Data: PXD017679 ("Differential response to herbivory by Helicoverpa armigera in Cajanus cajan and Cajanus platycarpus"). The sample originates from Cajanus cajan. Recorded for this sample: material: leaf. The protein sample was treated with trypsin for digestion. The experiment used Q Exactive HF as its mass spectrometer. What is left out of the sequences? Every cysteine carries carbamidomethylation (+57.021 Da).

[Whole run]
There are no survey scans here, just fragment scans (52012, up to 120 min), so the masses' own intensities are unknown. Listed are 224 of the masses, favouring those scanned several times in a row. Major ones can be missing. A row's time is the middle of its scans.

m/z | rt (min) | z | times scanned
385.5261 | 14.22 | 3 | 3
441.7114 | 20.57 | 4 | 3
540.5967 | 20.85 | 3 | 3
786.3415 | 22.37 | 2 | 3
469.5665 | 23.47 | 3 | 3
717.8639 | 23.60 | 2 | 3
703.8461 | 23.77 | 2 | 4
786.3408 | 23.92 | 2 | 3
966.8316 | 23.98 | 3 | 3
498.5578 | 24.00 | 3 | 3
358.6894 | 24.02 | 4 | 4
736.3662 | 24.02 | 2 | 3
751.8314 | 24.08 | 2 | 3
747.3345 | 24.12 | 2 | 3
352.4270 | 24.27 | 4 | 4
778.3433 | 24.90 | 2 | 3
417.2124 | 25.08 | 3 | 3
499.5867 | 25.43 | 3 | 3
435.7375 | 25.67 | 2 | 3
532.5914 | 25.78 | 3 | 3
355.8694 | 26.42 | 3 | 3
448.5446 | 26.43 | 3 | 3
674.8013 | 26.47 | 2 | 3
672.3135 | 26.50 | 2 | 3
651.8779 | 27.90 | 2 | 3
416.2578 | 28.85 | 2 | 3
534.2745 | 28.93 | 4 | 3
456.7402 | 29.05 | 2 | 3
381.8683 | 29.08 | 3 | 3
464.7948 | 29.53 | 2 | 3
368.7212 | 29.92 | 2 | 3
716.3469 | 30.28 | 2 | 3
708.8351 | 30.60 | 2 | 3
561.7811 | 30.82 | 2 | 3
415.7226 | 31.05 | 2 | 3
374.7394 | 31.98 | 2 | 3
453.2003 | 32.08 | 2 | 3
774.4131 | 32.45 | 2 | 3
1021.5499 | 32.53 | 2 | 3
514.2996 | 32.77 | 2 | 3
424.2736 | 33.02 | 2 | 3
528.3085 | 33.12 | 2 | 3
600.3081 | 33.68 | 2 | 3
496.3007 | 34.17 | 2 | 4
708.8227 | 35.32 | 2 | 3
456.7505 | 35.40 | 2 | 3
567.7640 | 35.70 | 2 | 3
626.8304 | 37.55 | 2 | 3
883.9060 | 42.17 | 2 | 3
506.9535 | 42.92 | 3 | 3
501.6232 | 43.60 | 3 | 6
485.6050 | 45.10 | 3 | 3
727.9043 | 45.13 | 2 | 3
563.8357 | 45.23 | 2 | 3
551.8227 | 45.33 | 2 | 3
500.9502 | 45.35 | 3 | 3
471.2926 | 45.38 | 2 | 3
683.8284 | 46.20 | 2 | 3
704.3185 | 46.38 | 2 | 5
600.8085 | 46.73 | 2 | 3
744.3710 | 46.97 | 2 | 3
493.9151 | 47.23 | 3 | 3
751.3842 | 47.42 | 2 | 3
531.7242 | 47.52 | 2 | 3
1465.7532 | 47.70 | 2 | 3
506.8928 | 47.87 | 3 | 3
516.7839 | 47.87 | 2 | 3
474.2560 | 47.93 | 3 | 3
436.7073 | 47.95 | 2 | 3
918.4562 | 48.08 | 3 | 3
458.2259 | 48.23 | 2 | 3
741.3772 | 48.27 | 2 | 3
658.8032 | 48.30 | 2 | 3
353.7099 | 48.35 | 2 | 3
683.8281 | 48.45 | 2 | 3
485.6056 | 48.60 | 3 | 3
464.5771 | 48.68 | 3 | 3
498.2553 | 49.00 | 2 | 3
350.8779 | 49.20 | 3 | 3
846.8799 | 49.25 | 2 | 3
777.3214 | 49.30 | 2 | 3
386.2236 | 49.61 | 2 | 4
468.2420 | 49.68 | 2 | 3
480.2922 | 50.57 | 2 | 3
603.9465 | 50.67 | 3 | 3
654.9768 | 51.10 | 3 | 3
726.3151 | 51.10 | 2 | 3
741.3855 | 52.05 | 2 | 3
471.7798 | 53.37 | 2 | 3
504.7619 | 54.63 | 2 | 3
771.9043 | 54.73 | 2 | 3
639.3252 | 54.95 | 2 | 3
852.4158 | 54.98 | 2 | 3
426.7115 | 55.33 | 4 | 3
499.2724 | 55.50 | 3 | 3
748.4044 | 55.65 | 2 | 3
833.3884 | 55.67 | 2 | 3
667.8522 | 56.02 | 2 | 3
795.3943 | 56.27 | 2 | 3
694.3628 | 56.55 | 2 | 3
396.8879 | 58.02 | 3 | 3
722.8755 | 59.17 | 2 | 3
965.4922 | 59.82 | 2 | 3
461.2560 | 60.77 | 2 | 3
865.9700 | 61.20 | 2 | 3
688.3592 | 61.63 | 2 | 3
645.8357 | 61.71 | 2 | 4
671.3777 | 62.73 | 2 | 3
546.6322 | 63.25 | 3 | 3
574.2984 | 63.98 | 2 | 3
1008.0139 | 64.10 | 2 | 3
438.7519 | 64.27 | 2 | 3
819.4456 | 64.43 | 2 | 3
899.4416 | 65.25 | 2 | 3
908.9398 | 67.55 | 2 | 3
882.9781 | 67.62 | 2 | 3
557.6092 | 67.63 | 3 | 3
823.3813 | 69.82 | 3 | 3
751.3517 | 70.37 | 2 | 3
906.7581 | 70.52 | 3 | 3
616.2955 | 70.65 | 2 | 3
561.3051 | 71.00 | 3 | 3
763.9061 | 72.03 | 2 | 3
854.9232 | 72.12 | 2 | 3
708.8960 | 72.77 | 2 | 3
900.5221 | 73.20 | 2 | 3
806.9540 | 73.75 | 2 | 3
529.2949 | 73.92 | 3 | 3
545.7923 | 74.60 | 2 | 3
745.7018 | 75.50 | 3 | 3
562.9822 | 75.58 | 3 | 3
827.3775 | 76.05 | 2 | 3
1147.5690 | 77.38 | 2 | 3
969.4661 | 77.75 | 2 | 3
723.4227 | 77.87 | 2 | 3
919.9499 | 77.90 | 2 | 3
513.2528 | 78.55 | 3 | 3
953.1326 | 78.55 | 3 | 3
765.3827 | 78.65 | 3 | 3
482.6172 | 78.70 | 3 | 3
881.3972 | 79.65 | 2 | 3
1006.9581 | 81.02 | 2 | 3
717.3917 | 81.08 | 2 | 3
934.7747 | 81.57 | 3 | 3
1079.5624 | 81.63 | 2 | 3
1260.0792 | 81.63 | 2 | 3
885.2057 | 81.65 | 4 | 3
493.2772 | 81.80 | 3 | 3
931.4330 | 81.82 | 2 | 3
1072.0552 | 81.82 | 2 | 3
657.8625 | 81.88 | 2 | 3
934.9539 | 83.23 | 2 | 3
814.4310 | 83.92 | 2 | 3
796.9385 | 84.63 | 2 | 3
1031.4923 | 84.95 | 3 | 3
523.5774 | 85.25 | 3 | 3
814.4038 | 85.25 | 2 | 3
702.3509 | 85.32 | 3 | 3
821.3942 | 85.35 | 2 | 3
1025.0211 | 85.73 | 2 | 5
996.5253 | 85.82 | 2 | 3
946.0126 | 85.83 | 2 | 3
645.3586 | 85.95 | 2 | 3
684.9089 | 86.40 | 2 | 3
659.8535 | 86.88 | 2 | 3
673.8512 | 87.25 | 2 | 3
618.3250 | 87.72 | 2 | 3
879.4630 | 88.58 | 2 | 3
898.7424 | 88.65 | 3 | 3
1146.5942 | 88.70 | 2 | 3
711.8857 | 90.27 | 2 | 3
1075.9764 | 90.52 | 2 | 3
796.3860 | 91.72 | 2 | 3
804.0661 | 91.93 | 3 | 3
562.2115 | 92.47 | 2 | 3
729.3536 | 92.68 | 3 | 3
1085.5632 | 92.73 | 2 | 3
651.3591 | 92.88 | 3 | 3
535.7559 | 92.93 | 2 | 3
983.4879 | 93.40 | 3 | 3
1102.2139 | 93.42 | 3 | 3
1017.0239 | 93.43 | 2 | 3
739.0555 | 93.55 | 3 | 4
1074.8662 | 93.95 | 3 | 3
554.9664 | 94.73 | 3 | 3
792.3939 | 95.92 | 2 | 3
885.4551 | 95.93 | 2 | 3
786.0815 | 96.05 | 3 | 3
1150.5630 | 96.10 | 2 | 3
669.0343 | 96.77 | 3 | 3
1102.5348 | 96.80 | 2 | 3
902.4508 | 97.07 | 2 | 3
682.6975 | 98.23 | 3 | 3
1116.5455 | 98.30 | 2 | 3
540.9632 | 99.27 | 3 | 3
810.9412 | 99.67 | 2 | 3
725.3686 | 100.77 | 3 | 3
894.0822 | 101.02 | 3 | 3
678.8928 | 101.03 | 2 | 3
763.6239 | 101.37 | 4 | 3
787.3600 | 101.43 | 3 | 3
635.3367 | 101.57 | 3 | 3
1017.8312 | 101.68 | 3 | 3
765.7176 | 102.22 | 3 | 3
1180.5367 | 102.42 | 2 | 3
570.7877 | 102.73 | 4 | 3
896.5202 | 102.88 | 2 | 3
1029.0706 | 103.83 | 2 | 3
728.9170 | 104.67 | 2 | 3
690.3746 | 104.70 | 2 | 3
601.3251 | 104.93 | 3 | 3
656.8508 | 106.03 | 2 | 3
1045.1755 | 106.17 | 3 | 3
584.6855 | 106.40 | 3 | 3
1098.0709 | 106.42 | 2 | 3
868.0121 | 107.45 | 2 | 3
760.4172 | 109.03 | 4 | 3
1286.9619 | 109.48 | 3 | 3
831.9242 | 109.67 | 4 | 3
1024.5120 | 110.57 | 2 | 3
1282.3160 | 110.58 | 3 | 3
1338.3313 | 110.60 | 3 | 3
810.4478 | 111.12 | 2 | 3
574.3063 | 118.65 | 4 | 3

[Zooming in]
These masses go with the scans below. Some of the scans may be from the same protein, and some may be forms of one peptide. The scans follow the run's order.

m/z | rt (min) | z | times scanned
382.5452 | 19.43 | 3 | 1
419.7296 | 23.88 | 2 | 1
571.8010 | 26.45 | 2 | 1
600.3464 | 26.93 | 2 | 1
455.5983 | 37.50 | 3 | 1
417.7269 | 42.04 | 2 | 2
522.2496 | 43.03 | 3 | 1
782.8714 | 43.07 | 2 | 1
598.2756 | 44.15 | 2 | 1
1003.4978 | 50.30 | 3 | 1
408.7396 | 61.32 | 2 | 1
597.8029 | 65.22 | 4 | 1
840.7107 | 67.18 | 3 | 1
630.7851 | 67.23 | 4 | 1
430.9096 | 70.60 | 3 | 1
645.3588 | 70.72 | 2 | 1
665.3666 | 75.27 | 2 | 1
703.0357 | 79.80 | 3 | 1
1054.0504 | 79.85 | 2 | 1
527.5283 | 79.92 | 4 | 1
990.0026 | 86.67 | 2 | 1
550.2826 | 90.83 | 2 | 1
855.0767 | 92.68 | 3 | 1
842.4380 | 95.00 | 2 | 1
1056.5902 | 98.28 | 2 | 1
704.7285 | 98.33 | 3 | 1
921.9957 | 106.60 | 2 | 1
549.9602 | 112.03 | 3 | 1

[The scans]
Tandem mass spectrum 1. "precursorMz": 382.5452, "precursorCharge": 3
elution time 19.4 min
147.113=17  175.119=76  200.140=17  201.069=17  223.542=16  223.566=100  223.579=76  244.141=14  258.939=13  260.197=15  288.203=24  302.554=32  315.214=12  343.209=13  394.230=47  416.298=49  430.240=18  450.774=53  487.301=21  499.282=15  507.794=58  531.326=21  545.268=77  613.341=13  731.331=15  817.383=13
Annotated peaks: {"175.119": "y1 +R", "487.301": "y4 +PSK", "394.230": "y7++ +GSR", "450.774": "y8++ +I", "507.794": "y9++ +N", "499.282": "y9-NH3++"}
Interpretation: MNIGSRPSKR
Confidence in the match: 99%
Protein: phosphoenolpyruvate carboxylase (KK1_024667, A0A151SEN4)

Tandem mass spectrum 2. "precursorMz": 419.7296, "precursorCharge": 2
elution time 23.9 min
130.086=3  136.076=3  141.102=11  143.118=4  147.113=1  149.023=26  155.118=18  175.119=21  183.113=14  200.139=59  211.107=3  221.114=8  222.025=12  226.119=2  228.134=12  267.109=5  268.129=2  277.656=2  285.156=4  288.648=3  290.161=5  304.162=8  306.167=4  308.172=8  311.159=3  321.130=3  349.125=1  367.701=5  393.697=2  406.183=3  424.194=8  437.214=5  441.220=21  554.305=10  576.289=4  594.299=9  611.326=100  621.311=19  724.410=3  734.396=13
Annotated peaks: {"175.119": "y1 +R", "304.162": "y2 +E", "441.220": "y3 +H", "554.305": "y4 +I", "277.656": "y4++", "611.326": "y5 +G", "306.167": "y5++", "724.410": "y6 +I", "228.134": "b2 +NI", "285.156": "b3 +G", "424.194": "y3-NH3", "594.299": "y5-NH3", "211.107": "b2-NH3", "268.129": "b3-NH3", "200.139": "a2", "267.109": "internal HE", "308.172": "internal GIH", "437.214": "internal GIHE"}
Interpretation: NIGIHER
Confidence in the match: 99%
Protein: phosphoenolpyruvate carboxylase (KK1_024667, A0A151SEN4)

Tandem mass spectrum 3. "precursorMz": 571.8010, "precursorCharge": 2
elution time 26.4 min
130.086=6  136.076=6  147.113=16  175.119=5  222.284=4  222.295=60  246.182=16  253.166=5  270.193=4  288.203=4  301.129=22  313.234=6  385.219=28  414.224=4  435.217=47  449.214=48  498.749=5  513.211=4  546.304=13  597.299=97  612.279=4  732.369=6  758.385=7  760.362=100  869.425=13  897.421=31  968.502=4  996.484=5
Annotated peaks: {"147.113": "y1 +K", "246.182": "y2 +V", "546.304": "y4 +YH", "758.385": "y6 +PD", "270.193": "b2 +IR", "385.219": "b3 +D", "597.299": "b5 +PD", "760.362": "b6 +Y", "897.421": "b7 +H", "449.214": "b7++", "996.484": "b8 +V", "498.749": "b8++", "130.086": "y1-NH3", "253.166": "b2-NH3", "732.369": "a6", "869.425": "a7", "968.502": "a8", "301.129": "internal YH", "513.211": "internal PDYH", "612.279": "internal PDYHV", "136.076": "Imm-Y"}
Interpretation: IRDPDYHVK
Confidence in the match: 99%
Protein: phosphoenolpyruvate carboxylase (KK1_024667, A0A151SEN4)

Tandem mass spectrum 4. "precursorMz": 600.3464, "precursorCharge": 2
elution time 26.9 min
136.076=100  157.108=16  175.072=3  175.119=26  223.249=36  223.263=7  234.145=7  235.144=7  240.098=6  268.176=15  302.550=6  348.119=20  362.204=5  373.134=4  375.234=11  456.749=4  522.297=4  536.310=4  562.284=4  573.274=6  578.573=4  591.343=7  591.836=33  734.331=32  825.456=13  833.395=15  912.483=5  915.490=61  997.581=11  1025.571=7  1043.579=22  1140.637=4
Annotated peaks: {"175.119": "y1 +R", "375.234": "y3 +SL", "915.490": "y9", "1043.579": "y10 +K", "522.297": "y10++", "825.456": "b8", "912.483": "b9 +S", "456.749": "b9++", "1025.571": "b10 +L", "157.108": "y1-H2O", "268.176": "b2-NH3", "997.581": "a10", "591.343": "precursor-H2O++", "591.836": "precursor-NH3++"}
Interpretation: RKPSGGIESLR
Confidence in the match: 99%
Protein: phosphoenolpyruvate carboxylase (KK1_024667, A0A151SEN4)

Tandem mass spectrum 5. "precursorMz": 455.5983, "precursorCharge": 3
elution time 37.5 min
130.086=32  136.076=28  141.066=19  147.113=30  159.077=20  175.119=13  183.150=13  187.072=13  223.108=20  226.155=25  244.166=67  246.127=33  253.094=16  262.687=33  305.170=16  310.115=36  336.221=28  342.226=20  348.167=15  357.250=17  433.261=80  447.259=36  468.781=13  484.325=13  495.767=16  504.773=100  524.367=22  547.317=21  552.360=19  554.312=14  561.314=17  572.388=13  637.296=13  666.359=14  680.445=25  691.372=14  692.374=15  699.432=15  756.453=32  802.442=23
Annotated peaks: {"147.113": "y1 +K", "244.166": "y2 +P", "357.250": "y3 +L", "305.170": "y5++ +HD", "666.359": "y6 +G", "342.226": "b3 +GKR", "552.360": "b5 +PL", "699.432": "b6 +F", "756.453": "b7 +G", "447.259": "b8++ +H", "504.773": "b9++ +D", "561.314": "b10++ +L", "130.086": "y1-NH3", "226.155": "y2-H2O", "495.767": "b9-H2O++", "524.367": "a5", "253.094": "internal HD", "310.115": "internal GHD"}
Interpretation: GKRPLFGHDLPK
Confidence in the match: 99%
Protein: phosphoenolpyruvate carboxylase (KK1_024667, A0A151SEN4)

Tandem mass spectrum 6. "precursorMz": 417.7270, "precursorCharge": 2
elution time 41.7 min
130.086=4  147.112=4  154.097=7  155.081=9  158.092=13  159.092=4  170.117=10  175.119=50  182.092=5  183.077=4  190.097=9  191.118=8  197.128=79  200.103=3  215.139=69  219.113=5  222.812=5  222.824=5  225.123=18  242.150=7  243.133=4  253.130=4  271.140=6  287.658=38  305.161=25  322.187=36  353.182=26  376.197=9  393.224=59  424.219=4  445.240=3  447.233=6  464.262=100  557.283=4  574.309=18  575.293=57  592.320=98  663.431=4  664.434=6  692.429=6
Annotated peaks: {"175.119": "y1 +R", "322.187": "y2 +F", "393.224": "y3 +A", "464.262": "y4 +A", "592.320": "y5 +Q", "243.133": "b2 +EI", "158.092": "y1-NH3", "305.161": "y2-NH3", "376.197": "y3-NH3", "447.233": "y4-NH3", "575.293": "y5-NH3", "225.123": "b2-H2O", "353.182": "b3-H2O", "424.219": "b4-H2O", "215.139": "a2", "191.118": "internal AF-CO", "200.103": "internal QA", "219.113": "internal AF", "242.150": "internal IQ", "271.140": "internal QAA"}
Interpretation: EIQAAFR
Confidence in the match: 99%
Protein: phosphoenolpyruvate carboxylase (KK1_024667, A0A151SEN4)

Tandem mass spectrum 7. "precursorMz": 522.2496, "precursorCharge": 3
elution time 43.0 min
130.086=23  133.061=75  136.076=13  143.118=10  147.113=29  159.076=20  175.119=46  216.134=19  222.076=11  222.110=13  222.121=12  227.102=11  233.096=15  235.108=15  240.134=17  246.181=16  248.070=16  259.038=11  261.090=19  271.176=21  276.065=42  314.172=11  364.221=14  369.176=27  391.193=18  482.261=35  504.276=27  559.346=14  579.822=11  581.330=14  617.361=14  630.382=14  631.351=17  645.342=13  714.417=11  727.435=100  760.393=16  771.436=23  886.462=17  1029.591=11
Annotated peaks: {"147.113": "y1 +K", "246.181": "y2 +V", "559.346": "y5 +AEL", "630.382": "y6 +A", "727.435": "y7 +P", "364.221": "y7++", "1029.591": "y10 +SSK", "579.822": "y11++ +E", "645.342": "y12++ +M", "276.065": "b2 +DC", "130.086": "y1-NH3", "248.070": "a2", "240.134": "internal PAA", "314.172": "internal AEL", "369.176": "internal PAAE", "482.261": "internal PAAEL", "581.330": "internal PAAELV"}
Interpretation: DCMESSKPAAELVK
Confidence in the match: 99%
Protein: phosphoenolpyruvate carboxylase (KK1_024667, A0A151SEN4)

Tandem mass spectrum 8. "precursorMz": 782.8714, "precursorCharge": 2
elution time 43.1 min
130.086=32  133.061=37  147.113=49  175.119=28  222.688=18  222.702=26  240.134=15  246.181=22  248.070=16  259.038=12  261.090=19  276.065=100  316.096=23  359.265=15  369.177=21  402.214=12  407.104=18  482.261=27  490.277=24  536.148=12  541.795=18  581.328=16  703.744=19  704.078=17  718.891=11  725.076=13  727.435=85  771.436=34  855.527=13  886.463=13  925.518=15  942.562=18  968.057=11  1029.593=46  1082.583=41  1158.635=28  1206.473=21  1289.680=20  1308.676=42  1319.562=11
The same neutral mass as scan 7, in a different charge state and at about the same time. Recurring here: that scan's b2, y1, y2, y7 and y10.
Annotated peaks: {"147.113": "y1 +K", "246.181": "y2 +V", "359.265": "y3 +L", "727.435": "y7", "855.527": "y8 +K", "942.562": "y9 +S", "1029.593": "y10 +S", "1158.635": "y11 +E", "1289.680": "y12 +M", "276.065": "b2 +DC", "407.104": "b3 +M", "536.148": "b4 +E", "1206.473": "b11", "1319.562": "b12 +L", "130.086": "y1-NH3", "248.070": "a2", "240.134": "internal PAA", "261.090": "internal ME", "369.177": "internal PAAE", "482.261": "internal PAAEL", "581.328": "internal PAAELV"}
Interpretation: DCMESSKPAAELVK
Confidence in the match: 99%
Protein: phosphoenolpyruvate carboxylase (KK1_024667, A0A151SEN4)

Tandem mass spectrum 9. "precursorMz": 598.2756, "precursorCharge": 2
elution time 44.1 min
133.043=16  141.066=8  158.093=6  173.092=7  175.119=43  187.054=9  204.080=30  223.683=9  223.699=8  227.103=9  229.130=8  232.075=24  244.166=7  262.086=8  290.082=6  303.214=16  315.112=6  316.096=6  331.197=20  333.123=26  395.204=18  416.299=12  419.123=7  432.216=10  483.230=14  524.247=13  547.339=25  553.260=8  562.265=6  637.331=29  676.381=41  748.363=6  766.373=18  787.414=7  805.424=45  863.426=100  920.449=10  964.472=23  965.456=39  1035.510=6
Annotated peaks: {"175.119": "y1 +R", "395.204": "y3 +YG", "524.247": "y4 +E", "637.331": "y5 +L", "766.373": "y6 +E", "863.426": "y7 +P", "432.216": "y7++", "964.472": "y8 +T", "1035.510": "y9 +A", "232.075": "b2 +CA", "333.123": "b3 +T", "158.093": "y1-NH3", "748.363": "y6-H2O", "315.112": "b3-H2O", "133.043": "a1", "204.080": "a2", "173.092": "internal AT", "227.103": "internal PE"}
Interpretation: CATPELEYGR
Confidence in the match: 99%
Protein: phosphoenolpyruvate carboxylase (KK1_024667, A0A151SEN4)

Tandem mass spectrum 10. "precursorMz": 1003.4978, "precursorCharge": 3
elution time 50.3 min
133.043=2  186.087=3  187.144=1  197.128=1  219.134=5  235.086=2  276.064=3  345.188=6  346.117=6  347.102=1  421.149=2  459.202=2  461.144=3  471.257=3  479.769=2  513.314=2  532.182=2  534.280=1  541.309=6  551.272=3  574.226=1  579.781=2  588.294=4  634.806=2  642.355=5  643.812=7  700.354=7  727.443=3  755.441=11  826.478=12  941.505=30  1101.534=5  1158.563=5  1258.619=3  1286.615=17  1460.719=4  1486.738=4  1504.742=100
Annotated peaks: {"1504.742": "b13", "1460.719": "y25-NH3++", "1486.738": "b13-H2O"}
Interpretation: AEKVMRPSTSNRFNHATVYSLDNGWK
Confidence in the match: 60%
Protein: Enhancer of polycomb-like protein (KK1_029360, A0A151S2G8), if the peptide is right

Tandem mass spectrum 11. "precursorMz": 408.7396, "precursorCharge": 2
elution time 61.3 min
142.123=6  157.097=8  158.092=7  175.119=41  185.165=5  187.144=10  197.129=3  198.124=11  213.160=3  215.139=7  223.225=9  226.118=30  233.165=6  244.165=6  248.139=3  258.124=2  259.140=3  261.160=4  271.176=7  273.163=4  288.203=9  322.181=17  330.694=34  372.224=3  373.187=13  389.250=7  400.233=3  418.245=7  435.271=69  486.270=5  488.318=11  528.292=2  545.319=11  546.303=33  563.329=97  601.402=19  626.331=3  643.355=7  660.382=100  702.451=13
Annotated peaks: {"175.119": "y1 +R", "288.203": "y2 +L", "435.271": "y3 +F", "563.329": "y4 +Q", "660.382": "y5 +P", "330.694": "y5++", "157.097": "b2 +GV", "158.092": "y1-NH3", "271.176": "y2-NH3", "418.245": "y3-NH3", "545.319": "y4-H2O", "546.303": "y4-NH3", "643.355": "y5-NH3", "322.181": "y5-NH3++", "197.129": "internal VP", "198.124": "internal PQ-CO", "226.118": "internal PQ", "233.165": "internal FL-CO", "261.160": "internal FL", "373.187": "internal PQF", "486.270": "internal PQFL"}
Interpretation: GVPQFLR
Confidence in the match: 99%
Protein: phosphoenolpyruvate carboxylase (KK1_024667, A0A151SEN4)

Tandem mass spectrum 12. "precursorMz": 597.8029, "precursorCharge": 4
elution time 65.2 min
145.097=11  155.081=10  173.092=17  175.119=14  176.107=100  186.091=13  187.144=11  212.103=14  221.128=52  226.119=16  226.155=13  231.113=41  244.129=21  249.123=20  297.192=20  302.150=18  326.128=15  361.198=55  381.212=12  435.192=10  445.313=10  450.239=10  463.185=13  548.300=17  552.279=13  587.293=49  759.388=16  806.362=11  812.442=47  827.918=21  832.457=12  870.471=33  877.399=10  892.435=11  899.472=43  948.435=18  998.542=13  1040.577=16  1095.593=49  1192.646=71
Annotated peaks: {"175.119": "y1 +R", "361.198": "y2 +W", "587.293": "y4 +PE", "812.442": "y6 +PK", "899.472": "y7 +S", "450.239": "y7++", "998.542": "y8 +V", "1095.593": "y9 +P", "548.300": "y9++", "1192.646": "y10 +P", "759.388": "y13++ +GMH", "827.918": "y14++ +H", "552.279": "y14+++", "892.435": "y15++ +E", "249.123": "b2 +FT", "231.113": "b2-H2O", "302.150": "b3-H2O", "221.128": "a2", "145.097": "internal TA-CO", "155.081": "internal TA-H2O", "173.092": "internal TA", "226.119": "internal TAA-H2O", "226.155": "internal PK", "244.129": "internal TAA", "326.128": "internal HGM", "381.212": "internal PPVS", "463.185": "internal HGMH"}
Interpretation: FTAATLEHGMHPPVSPKPEWR
Confidence in the match: 99%
Protein: phosphoenolpyruvate carboxylase (KK1_024667, A0A151SEN4)

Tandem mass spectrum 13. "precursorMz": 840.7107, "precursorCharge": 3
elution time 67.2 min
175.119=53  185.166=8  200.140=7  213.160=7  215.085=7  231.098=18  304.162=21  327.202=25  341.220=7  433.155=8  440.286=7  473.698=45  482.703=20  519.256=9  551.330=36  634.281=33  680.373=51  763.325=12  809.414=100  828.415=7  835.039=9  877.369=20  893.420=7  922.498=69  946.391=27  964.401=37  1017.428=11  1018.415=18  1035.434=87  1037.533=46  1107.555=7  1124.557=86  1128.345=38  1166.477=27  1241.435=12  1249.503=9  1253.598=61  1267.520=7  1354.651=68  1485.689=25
Annotated peaks: {"175.119": "y1 +R", "551.330": "y4 +TFK", "680.373": "y5 +E", "809.414": "y6 +E", "922.498": "y7 +I", "1037.533": "y8 +D", "1124.557": "y9 +S", "1253.598": "y10 +E", "1354.651": "y11 +T", "1485.689": "y12 +M", "519.256": "b5", "634.281": "b6 +D", "763.325": "b7 +E", "877.369": "b8 +N", "964.401": "b9 +S", "482.703": "b9++", "1035.434": "b10 +A", "1166.477": "b11 +M", "1267.520": "b12 +T", "946.391": "b9-H2O", "473.698": "b9-H2O++", "1017.428": "b10-H2O", "1018.415": "b10-NH3", "835.039": "precursor-NH3+++", "231.098": "internal TE", "433.155": "internal TESD"}
Interpretation: KGDFADENSAMTESDIEETFKR
Confidence in the match: 99%
Protein: phosphoenolpyruvate carboxylase (KK1_024667, A0A151SEN4)

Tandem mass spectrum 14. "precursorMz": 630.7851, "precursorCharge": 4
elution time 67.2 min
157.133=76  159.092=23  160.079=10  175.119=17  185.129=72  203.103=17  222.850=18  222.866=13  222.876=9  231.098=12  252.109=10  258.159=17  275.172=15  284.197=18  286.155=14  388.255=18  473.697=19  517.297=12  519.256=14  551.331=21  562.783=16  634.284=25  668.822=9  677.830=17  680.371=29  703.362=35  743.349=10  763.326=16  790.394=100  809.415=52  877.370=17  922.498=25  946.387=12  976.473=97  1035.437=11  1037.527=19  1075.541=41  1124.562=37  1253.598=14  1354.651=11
Same neutral mass as scan 13, in a different charge state and at about the same time. The peaks in common include scan 13's y4, y5, y6, y7, y8, y9, y10 and y11.
Annotated peaks: {"175.119": "y1 +R", "551.331": "y4 +TFK", "680.371": "y5 +E", "809.415": "y6 +E", "922.498": "y7 +I", "1037.527": "y8 +D", "1124.562": "y9 +S", "562.783": "y9++", "1253.598": "y10 +E", "1354.651": "y11 +T", "677.830": "y11++", "743.349": "y12++ +M", "519.256": "b5", "634.284": "b6 +D", "763.326": "b7 +E", "877.370": "b8 +N", "1035.437": "b10 +SA", "668.822": "y11-H2O++", "946.387": "b9-H2O", "473.697": "b9-H2O++"}
Interpretation: KGDFADENSAMTESDIEETFKR
Confidence in the match: 99%
Protein: phosphoenolpyruvate carboxylase (KK1_024667, A0A151SEN4)
Probable second peptide in the scan: AIVWSGEELGAK (2+, m/z 630.34): b2 185.129, y3 275.172, b3 284.197, y4 388.255, y5 517.297, y7 703.362, y8 790.394, y9 976.473, y10 1075.541

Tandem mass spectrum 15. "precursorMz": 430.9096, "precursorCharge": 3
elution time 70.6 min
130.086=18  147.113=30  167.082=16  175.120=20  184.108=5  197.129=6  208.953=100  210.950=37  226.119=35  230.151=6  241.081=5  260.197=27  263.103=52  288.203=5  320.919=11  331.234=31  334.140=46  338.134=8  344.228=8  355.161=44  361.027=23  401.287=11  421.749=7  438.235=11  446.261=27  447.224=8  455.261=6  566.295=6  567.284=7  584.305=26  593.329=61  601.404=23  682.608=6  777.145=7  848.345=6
Annotated peaks: {"147.113": "y1 +K", "260.197": "y2 +L", "331.234": "y3 +A", "446.261": "y4 +D", "593.329": "y5 +F", "230.151": "b2 +KT", "455.261": "b4 +PQ", "584.305": "b5 +E", "130.086": "y1-NH3", "438.235": "b4-NH3", "566.295": "b5-H2O", "334.140": "internal FDA", "355.161": "internal PQE", "447.224": "internal IFDA"}
Interpretation: KTPQEIFDALK via the M+1 peak
Confidence in the match: 99%
Protein: phosphoenolpyruvate carboxylase (KK1_024667, A0A151SEN4)

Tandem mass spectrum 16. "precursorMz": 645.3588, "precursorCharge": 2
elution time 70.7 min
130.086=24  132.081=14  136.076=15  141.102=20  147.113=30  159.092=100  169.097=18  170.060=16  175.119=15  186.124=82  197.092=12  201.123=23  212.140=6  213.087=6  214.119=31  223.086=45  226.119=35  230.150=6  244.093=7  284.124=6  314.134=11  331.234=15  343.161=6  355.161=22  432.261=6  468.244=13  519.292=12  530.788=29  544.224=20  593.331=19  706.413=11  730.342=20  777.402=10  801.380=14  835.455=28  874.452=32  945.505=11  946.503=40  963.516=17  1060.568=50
Annotated peaks: {"147.113": "y1 +K", "331.234": "y3 +AL", "593.331": "y5 +FD", "706.413": "y6 +I", "835.455": "y7 +E", "963.516": "y8 +Q", "1060.568": "y9 +P", "530.788": "y9++", "230.150": "b2 +KT", "130.086": "y1-NH3", "945.505": "y8-H2O", "212.140": "b2-H2O", "355.161": "internal PQE", "468.244": "internal PQEI", "730.342": "internal PQEIFD"}
Interpretation: KTPQEIFDALK
Confidence in the match: 99%
Protein: phosphoenolpyruvate carboxylase (KK1_024667, A0A151SEN4)

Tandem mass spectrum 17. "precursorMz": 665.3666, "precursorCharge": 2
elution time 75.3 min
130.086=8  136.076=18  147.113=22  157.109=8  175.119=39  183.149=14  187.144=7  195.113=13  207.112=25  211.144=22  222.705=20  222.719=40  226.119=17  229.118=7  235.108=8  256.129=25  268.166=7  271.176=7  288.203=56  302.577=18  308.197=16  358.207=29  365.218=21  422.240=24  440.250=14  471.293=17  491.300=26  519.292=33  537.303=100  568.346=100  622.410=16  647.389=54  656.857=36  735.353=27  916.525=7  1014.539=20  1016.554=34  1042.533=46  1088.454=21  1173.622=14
Annotated peaks: {"175.119": "y1 +R", "288.203": "y2 +L", "916.525": "y7", "1173.622": "y9 +QE", "1042.533": "b8", "157.109": "y1-H2O", "271.176": "y2-NH3", "1014.539": "a8", "656.857": "precursor-NH3++"}
Interpretation: RQEWLLSELR
Confidence in the match: 90%
Protein: phosphoenolpyruvate carboxylase (KK1_024667, A0A151SEN4)

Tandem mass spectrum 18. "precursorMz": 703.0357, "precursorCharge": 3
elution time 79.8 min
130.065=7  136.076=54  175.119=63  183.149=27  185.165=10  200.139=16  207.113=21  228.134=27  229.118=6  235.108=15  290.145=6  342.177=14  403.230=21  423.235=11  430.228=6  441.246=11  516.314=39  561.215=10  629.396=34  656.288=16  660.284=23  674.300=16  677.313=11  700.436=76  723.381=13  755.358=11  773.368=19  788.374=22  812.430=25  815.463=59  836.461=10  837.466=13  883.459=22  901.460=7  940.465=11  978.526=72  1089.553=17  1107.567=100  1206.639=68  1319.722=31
Annotated peaks: {"175.119": "y1 +R", "290.145": "y2 +D", "403.230": "y3 +L", "516.314": "y4 +L", "629.396": "y5 +L", "700.436": "y6 +A", "815.463": "y7 +D", "978.526": "y8 +Y", "1107.567": "y9 +E", "1206.639": "y10 +V", "1319.722": "y11 +L", "940.465": "y16++", "430.228": "b4", "660.284": "b6 +DD", "788.374": "b7 +K", "901.460": "b8 +L", "1089.553": "y9-H2O", "883.459": "b8-H2O", "229.118": "internal VE", "136.076": "Imm-Y"}
Interpretation: KVSDDDKLVEYDALLLDR
Confidence in the match: 99%
Protein: phosphoenolpyruvate carboxylase (KK1_024667, A0A151SEN4)

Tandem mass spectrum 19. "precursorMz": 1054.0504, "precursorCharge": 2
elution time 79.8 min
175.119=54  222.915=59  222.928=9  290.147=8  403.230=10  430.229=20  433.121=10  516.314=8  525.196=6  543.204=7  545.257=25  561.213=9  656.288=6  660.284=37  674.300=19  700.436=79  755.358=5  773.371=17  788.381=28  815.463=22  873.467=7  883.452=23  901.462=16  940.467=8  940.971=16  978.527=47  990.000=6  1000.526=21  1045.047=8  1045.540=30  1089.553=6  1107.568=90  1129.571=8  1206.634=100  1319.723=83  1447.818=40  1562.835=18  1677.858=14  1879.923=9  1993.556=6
The same neutral mass as scan 18, at another charge and at about the same time. The peaks in common include scan 18's y4, y6, y7, y8, y9, y10, y11 and y16++.
Annotated peaks: {"175.119": "y1 +R", "290.147": "y2 +D", "403.230": "y3 +L", "516.314": "y4 +L", "700.436": "y6 +AL", "815.463": "y7 +D", "978.527": "y8 +Y", "1107.568": "y9 +E", "1206.634": "y10 +V", "1319.723": "y11 +L", "1447.818": "y12 +K", "1562.835": "y13 +D", "1677.858": "y14 +D", "1879.923": "y16 +SD", "940.467": "y16++", "990.000": "y17++ +V", "430.229": "b4", "545.257": "b5 +D", "660.284": "b6 +D", "788.381": "b7 +K", "901.462": "b8 +L", "1000.526": "b9 +V", "1129.571": "b10 +E", "1089.553": "y9-H2O", "883.452": "b8-H2O", "873.467": "a8", "1045.047": "precursor-H2O++", "1045.540": "precursor-NH3++", "433.121": "internal SDDD", "940.971": "y16++ M+1"}
Interpretation: KVSDDDKLVEYDALLLDR
Confidence in the match: 99%
Protein: phosphoenolpyruvate carboxylase (KK1_024667, A0A151SEN4)

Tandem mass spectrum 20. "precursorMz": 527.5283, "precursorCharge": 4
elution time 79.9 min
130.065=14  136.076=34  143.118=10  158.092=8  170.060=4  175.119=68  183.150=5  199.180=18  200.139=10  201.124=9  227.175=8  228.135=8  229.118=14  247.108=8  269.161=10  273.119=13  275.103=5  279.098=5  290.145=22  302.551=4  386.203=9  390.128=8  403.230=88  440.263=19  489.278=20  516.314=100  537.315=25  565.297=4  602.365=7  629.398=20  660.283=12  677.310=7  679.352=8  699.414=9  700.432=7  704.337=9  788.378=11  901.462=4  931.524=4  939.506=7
Same neutral mass as scan 18, at another charge and at about the same time. Shared peaks include scan 18's b7, b8, y1, y2, y3, y4, y5 and y6.
Annotated peaks: {"175.119": "y1 +R", "290.145": "y2 +D", "403.230": "y3 +L", "516.314": "y4 +L", "629.398": "y5 +L", "700.432": "y6 +A", "660.283": "b6", "788.378": "b7 +K", "901.462": "b8 +L", "704.337": "b12++", "158.092": "y1-NH3", "273.119": "y2-NH3", "386.203": "y3-NH3", "199.180": "internal LL-CO", "201.124": "internal VE-CO", "227.175": "internal LL", "229.118": "internal VE", "279.098": "internal YD", "136.076": "Imm-Y"}
Interpretation: KVSDDDKLVEYDALLLDR
Confidence in the match: 99%
Protein: phosphoenolpyruvate carboxylase (KK1_024667, A0A151SEN4)

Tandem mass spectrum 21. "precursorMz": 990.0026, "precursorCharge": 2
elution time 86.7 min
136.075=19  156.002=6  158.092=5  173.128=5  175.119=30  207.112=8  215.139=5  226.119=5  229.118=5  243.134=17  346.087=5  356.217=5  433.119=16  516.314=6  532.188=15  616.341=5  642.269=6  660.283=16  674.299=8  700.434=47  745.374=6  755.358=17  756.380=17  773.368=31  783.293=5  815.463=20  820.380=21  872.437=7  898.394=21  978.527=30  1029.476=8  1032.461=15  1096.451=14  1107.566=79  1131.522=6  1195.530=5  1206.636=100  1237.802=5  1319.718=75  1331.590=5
Compared with scan 20, the neutral mass is about 128.09 Da lighter. Shared peaks include that scan's y1, y4 and y6. Shifted by that mass: scan 20's b6 to 532.188 (b5 here), b7 to 660.283 (b6 here), b8 to 773.368 (b7 here).
Annotated peaks: {"175.119": "y1 +R", "516.314": "y4 +LLD", "700.434": "y6 +AL", "815.463": "y7 +D", "978.527": "y8 +Y", "1107.566": "y9 +E", "1206.636": "y10 +V", "1319.718": "y11 +L", "532.188": "b5", "660.283": "b6 +K", "773.368": "b7 +L", "872.437": "b8 +V", "158.092": "y1-NH3", "642.269": "b6-H2O", "755.358": "b7-H2O", "745.374": "a7", "229.118": "internal VE", "346.087": "internal DDD", "433.119": "internal SDDD", "136.075": "Imm-Y"}
Interpretation: VSDDDKLVEYDALLLDR
Confidence in the match: 99%
Protein: phosphoenolpyruvate carboxylase (KK1_024667, A0A151SEN4)

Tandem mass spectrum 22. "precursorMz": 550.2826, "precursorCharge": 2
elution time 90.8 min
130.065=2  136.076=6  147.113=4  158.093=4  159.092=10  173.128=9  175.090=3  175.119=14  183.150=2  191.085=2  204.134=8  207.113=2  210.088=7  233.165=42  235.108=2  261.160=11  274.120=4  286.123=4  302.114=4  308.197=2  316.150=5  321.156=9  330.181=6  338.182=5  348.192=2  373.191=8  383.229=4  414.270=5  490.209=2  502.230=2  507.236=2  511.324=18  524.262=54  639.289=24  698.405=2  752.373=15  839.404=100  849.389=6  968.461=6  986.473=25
Annotated peaks: {"175.119": "y1 +R", "338.182": "y2 +Y", "524.262": "y3 +W", "639.289": "y4 +D", "752.373": "y5 +I", "839.404": "y6 +S", "986.473": "y7 +F", "261.160": "b2 +LF", "348.192": "b3 +S", "158.093": "y1-NH3", "321.156": "y2-NH3", "507.236": "y3-NH3", "968.461": "y7-H2O", "330.181": "b3-H2O", "233.165": "a2", "207.113": "internal FS-CO", "235.108": "internal FS", "274.120": "internal DW-CO", "302.114": "internal DW", "316.150": "internal SID", "502.230": "internal SIDW", "136.076": "Imm-Y", "159.092": "Imm-W"}
Interpretation: LFSIDWYR
Confidence in the match: 99%
Protein: phosphoenolpyruvate carboxylase (KK1_024667, A0A151SEN4)

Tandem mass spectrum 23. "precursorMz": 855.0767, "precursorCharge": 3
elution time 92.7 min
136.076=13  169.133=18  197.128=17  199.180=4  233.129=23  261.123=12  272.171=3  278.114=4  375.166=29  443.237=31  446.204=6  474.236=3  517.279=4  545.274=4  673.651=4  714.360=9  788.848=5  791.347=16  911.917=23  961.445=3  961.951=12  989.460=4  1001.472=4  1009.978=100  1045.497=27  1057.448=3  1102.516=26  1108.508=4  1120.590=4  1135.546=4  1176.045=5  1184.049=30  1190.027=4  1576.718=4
Annotated peaks: {"272.171": "y2 +PR", "443.237": "y4 +GN", "714.360": "y6 +RD", "791.347": "y14++", "911.917": "y16++ +IQ", "961.445": "y17++ +V", "1009.978": "y18++ +P", "1045.497": "y19++ +A", "1102.516": "y20++ +N", "1184.049": "y21++ +Y", "197.128": "b2 +VP", "474.236": "b4 +YN", "545.274": "b5 +A", "1057.448": "y10-NH3", "1001.472": "y18-NH3++", "169.133": "a2", "517.279": "a5", "233.129": "internal PY-CO", "261.123": "internal PY", "278.114": "internal YN", "375.166": "internal PYN", "446.204": "internal PYNA", "136.076": "Imm-Y"}
Interpretation: VPYNAPVIQFSSWMGGDRDGNPR
Confidence in the match: 90%
Protein: phosphoenolpyruvate carboxylase (KK1_024667, A0A151SEN4)

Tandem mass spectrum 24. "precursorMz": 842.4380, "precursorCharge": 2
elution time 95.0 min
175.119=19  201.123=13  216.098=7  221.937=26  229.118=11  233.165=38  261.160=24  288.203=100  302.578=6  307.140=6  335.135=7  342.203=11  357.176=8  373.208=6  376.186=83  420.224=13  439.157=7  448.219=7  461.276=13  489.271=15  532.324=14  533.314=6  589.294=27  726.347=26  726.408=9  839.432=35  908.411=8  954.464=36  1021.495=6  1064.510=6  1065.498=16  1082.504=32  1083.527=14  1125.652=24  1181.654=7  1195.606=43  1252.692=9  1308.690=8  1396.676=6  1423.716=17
Annotated peaks: {"175.119": "y1 +R", "288.203": "y2 +I", "589.294": "y5 +GED", "726.347": "y6 +H", "839.432": "y7 +L", "420.224": "y7++", "954.464": "y8 +D", "1195.606": "y10 +LQ", "1308.690": "y11 +I", "1423.716": "y12 +D", "261.160": "b2 +FL", "376.186": "b3 +D", "489.271": "b4 +I", "1396.676": "b12", "1064.510": "y9-H2O", "1065.498": "y9-NH3", "233.165": "a2", "461.276": "a4", "201.123": "internal LD-CO", "229.118": "internal LD", "342.203": "internal LDI", "357.176": "internal LQD", "439.157": "internal HGED"}
Interpretation: FLDILQDLHGEDIR
Confidence in the match: 99%
Protein: phosphoenolpyruvate carboxylase (KK1_024667, A0A151SEN4)

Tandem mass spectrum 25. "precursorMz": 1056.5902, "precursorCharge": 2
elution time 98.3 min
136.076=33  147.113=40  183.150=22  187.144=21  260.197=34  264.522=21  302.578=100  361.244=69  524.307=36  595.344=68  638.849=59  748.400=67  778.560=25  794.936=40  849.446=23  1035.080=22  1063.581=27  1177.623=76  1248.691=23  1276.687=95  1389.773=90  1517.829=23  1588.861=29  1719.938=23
Annotated peaks: {"147.113": "y1 +K", "260.197": "y2 +L", "361.244": "y3 +T", "524.307": "y4 +Y", "595.344": "y5 +A", "748.400": "b6", "849.446": "b7 +T", "1063.581": "b9 +TL", "1177.623": "b10 +N", "1276.687": "b11 +V", "638.849": "b11++", "1389.773": "b12 +L", "1517.829": "b13 +Q", "1588.861": "b14 +A", "794.936": "b14++", "1248.691": "a11", "136.076": "Imm-Y"}
Interpretation: LRDSYITTLNVLQAYTLK
Confidence in the match: 99%
Protein: phosphoenolpyruvate carboxylase (KK1_024667, A0A151SEN4)

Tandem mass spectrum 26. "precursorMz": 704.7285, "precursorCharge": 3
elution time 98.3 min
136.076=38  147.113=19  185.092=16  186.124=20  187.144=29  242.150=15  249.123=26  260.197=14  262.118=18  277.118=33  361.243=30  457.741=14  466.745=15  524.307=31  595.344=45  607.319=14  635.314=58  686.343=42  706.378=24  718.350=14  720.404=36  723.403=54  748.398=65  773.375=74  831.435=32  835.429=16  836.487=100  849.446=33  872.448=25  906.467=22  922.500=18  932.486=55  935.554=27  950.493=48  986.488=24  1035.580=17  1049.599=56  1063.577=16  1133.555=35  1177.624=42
Same neutral mass as scan 25, at another charge and at about the same time. Recurring here: that scan's b7, b9, b10, y1, y2, y3, y4 and y5.
Annotated peaks: {"147.113": "y1 +K", "260.197": "y2 +L", "361.243": "y3 +T", "524.307": "y4 +Y", "595.344": "y5 +A", "723.403": "y6 +Q", "836.487": "y7 +L", "935.554": "y8 +V", "1049.599": "y9 +N", "635.314": "b5", "748.398": "b6 +I", "849.446": "b7 +T", "950.493": "b8 +T", "1063.577": "b9 +L", "1177.624": "b10 +N", "706.378": "y6-NH3", "831.435": "b7-H2O", "932.486": "b8-H2O", "466.745": "b8-H2O++", "607.319": "a5", "720.404": "a6", "922.500": "a8", "1035.580": "a9", "242.150": "internal LQ", "136.076": "Imm-Y"}
Interpretation: LRDSYITTLNVLQAYTLK
Confidence in the match: 99%
Protein: phosphoenolpyruvate carboxylase (KK1_024667, A0A151SEN4)
Probable second peptide in the scan: FEFNVSPWMPR (2+, m/z 705.34): b2 277.118, y5 686.343, y6 773.375, y7 872.448, y8 986.488, y9 1133.555

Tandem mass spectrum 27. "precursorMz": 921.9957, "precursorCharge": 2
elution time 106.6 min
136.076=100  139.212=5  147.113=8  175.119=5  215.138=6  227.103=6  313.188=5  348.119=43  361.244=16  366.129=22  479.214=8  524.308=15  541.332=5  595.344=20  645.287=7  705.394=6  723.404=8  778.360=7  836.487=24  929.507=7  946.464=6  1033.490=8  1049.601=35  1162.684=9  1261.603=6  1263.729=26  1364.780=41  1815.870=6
Against scan 26, the neutral mass is about 269.19 Da lighter. The peaks in common include that scan's y1, y3, y4, y5, y6, y7 and y9. Shifted by that mass: that scan's b5 to 366.129 (b3 here), b6 to 479.214 (b4 here).
Annotated peaks: {"147.113": "y1 +K", "361.244": "y3 +TL", "524.308": "y4 +Y", "595.344": "y5 +A", "723.404": "y6 +Q", "836.487": "y7 +L", "1049.601": "y9 +NV", "1162.684": "y10 +L", "1263.729": "y11 +T", "1364.780": "y12 +T", "366.129": "b3 +DSY", "479.214": "b4 +I", "705.394": "y6-H2O", "348.119": "b3-H2O", "215.138": "internal IT", "313.188": "internal LQA", "136.076": "Imm-Y"}
Interpretation: DSYITTLNVLQAYTLK
Confidence in the match: 99%
Protein: phosphoenolpyruvate carboxylase (KK1_024667, A0A151SEN4)

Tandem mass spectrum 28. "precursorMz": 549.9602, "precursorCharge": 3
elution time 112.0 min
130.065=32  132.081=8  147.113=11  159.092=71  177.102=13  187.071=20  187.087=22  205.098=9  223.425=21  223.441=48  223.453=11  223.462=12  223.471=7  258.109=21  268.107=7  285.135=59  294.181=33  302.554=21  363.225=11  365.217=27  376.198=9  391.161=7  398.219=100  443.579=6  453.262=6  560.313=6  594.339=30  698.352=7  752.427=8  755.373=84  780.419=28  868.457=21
Annotated peaks: {"147.113": "y1 +K", "294.181": "y2 +F", "365.217": "y3 +A", "698.352": "y6 +FGE", "755.373": "y7 +G", "868.457": "y8 +L", "285.135": "b2 +FH", "398.219": "b3 +L", "594.339": "b5 +PV", "780.419": "b6 +W", "752.427": "a6", "177.102": "internal GF-CO", "187.071": "internal GE", "205.098": "internal GF", "258.109": "internal GEA", "391.161": "internal GFGE", "159.092": "Imm-W"}
Interpretation: FHLPVWLGFGEAFK
Confidence in the match: 99%
Protein: phosphoenolpyruvate carboxylase (KK1_024667, A0A151SEN4)

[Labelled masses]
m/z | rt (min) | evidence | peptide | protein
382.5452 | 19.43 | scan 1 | MNIGSRPSKR | phosphoenolpyruvate carboxylase (A0A151SEN4)
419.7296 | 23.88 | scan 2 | NIGIHER | phosphoenolpyruvate carboxylase (A0A151SEN4)
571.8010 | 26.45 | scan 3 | IRDPDYHVK | phosphoenolpyruvate carboxylase (A0A151SEN4)
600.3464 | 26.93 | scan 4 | RKPSGGIESLR | phosphoenolpyruvate carboxylase (A0A151SEN4)
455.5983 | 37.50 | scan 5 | GKRPLFGHDLPK | phosphoenolpyruvate carboxylase (A0A151SEN4)
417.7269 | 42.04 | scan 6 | EIQAAFR | phosphoenolpyruvate carboxylase (A0A151SEN4)
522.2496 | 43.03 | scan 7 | DCMESSKPAAELVK | phosphoenolpyruvate carboxylase (A0A151SEN4)
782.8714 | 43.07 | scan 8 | DCMESSKPAAELVK | phosphoenolpyruvate carboxylase (A0A151SEN4)
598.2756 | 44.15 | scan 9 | CATPELEYGR | phosphoenolpyruvate carboxylase (A0A151SEN4)
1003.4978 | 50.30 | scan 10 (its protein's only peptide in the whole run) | AEKVMRPSTSNRFNHATVYSLDNGWK (uncertain) | Enhancer of polycomb-like protein (A0A151S2G8), if the peptide is right (rests on one peptide)
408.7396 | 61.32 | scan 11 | GVPQFLR | phosphoenolpyruvate carboxylase (A0A151SEN4)
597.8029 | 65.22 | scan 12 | FTAATLEHGMHPPVSPKPEWR | phosphoenolpyruvate carboxylase (A0A151SEN4)
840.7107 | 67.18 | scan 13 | KGDFADENSAMTESDIEETFKR | phosphoenolpyruvate carboxylase (A0A151SEN4)
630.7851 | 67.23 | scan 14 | KGDFADENSAMTESDIEETFKR | phosphoenolpyruvate carboxylase (A0A151SEN4)
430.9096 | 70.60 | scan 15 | KTPQEIFDALK via the M+1 peak | phosphoenolpyruvate carboxylase (A0A151SEN4)
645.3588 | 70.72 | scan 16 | KTPQEIFDALK | phosphoenolpyruvate carboxylase (A0A151SEN4)
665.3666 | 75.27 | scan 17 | RQEWLLSELR | phosphoenolpyruvate carboxylase (A0A151SEN4)
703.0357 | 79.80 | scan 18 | KVSDDDKLVEYDALLLDR | phosphoenolpyruvate carboxylase (A0A151SEN4)
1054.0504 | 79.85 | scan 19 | KVSDDDKLVEYDALLLDR | phosphoenolpyruvate carboxylase (A0A151SEN4)
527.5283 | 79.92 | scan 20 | KVSDDDKLVEYDALLLDR | phosphoenolpyruvate carboxylase (A0A151SEN4)
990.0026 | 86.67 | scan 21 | VSDDDKLVEYDALLLDR | phosphoenolpyruvate carboxylase (A0A151SEN4)
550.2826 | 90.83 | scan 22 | LFSIDWYR | phosphoenolpyruvate carboxylase (A0A151SEN4)
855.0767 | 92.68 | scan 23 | VPYNAPVIQFSSWMGGDRDGNPR | phosphoenolpyruvate carboxylase (A0A151SEN4)
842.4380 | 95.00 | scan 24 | FLDILQDLHGEDIR | phosphoenolpyruvate carboxylase (A0A151SEN4)
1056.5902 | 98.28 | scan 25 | LRDSYITTLNVLQAYTLK | phosphoenolpyruvate carboxylase (A0A151SEN4)
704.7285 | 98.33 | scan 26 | LRDSYITTLNVLQAYTLK | phosphoenolpyruvate carboxylase (A0A151SEN4)
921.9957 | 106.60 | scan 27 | DSYITTLNVLQAYTLK | phosphoenolpyruvate carboxylase (A0A151SEN4)
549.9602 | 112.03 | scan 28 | FHLPVWLGFGEAFK | phosphoenolpyruvate carboxylase (A0A151SEN4)

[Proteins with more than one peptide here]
- Scans 1, 2, 3, 4, 5, 6, 7, 8, 9, 11, 12, 13, 14, 15, 16, 17, 18, 19, 20, 21, 22, 23, 24, 25, 26, 27 and 28: 21 peptides of phosphoenolpyruvate carboxylase (KK1_024667, A0A151SEN4). These scans cover residues 23-54, 124-145, 152-162, 216-222, 251-257, 265-294, 481-502, 576-583, 689-709, 739-768, 781-794, 888-905, 907-915 and 923-936 of its 966 residues.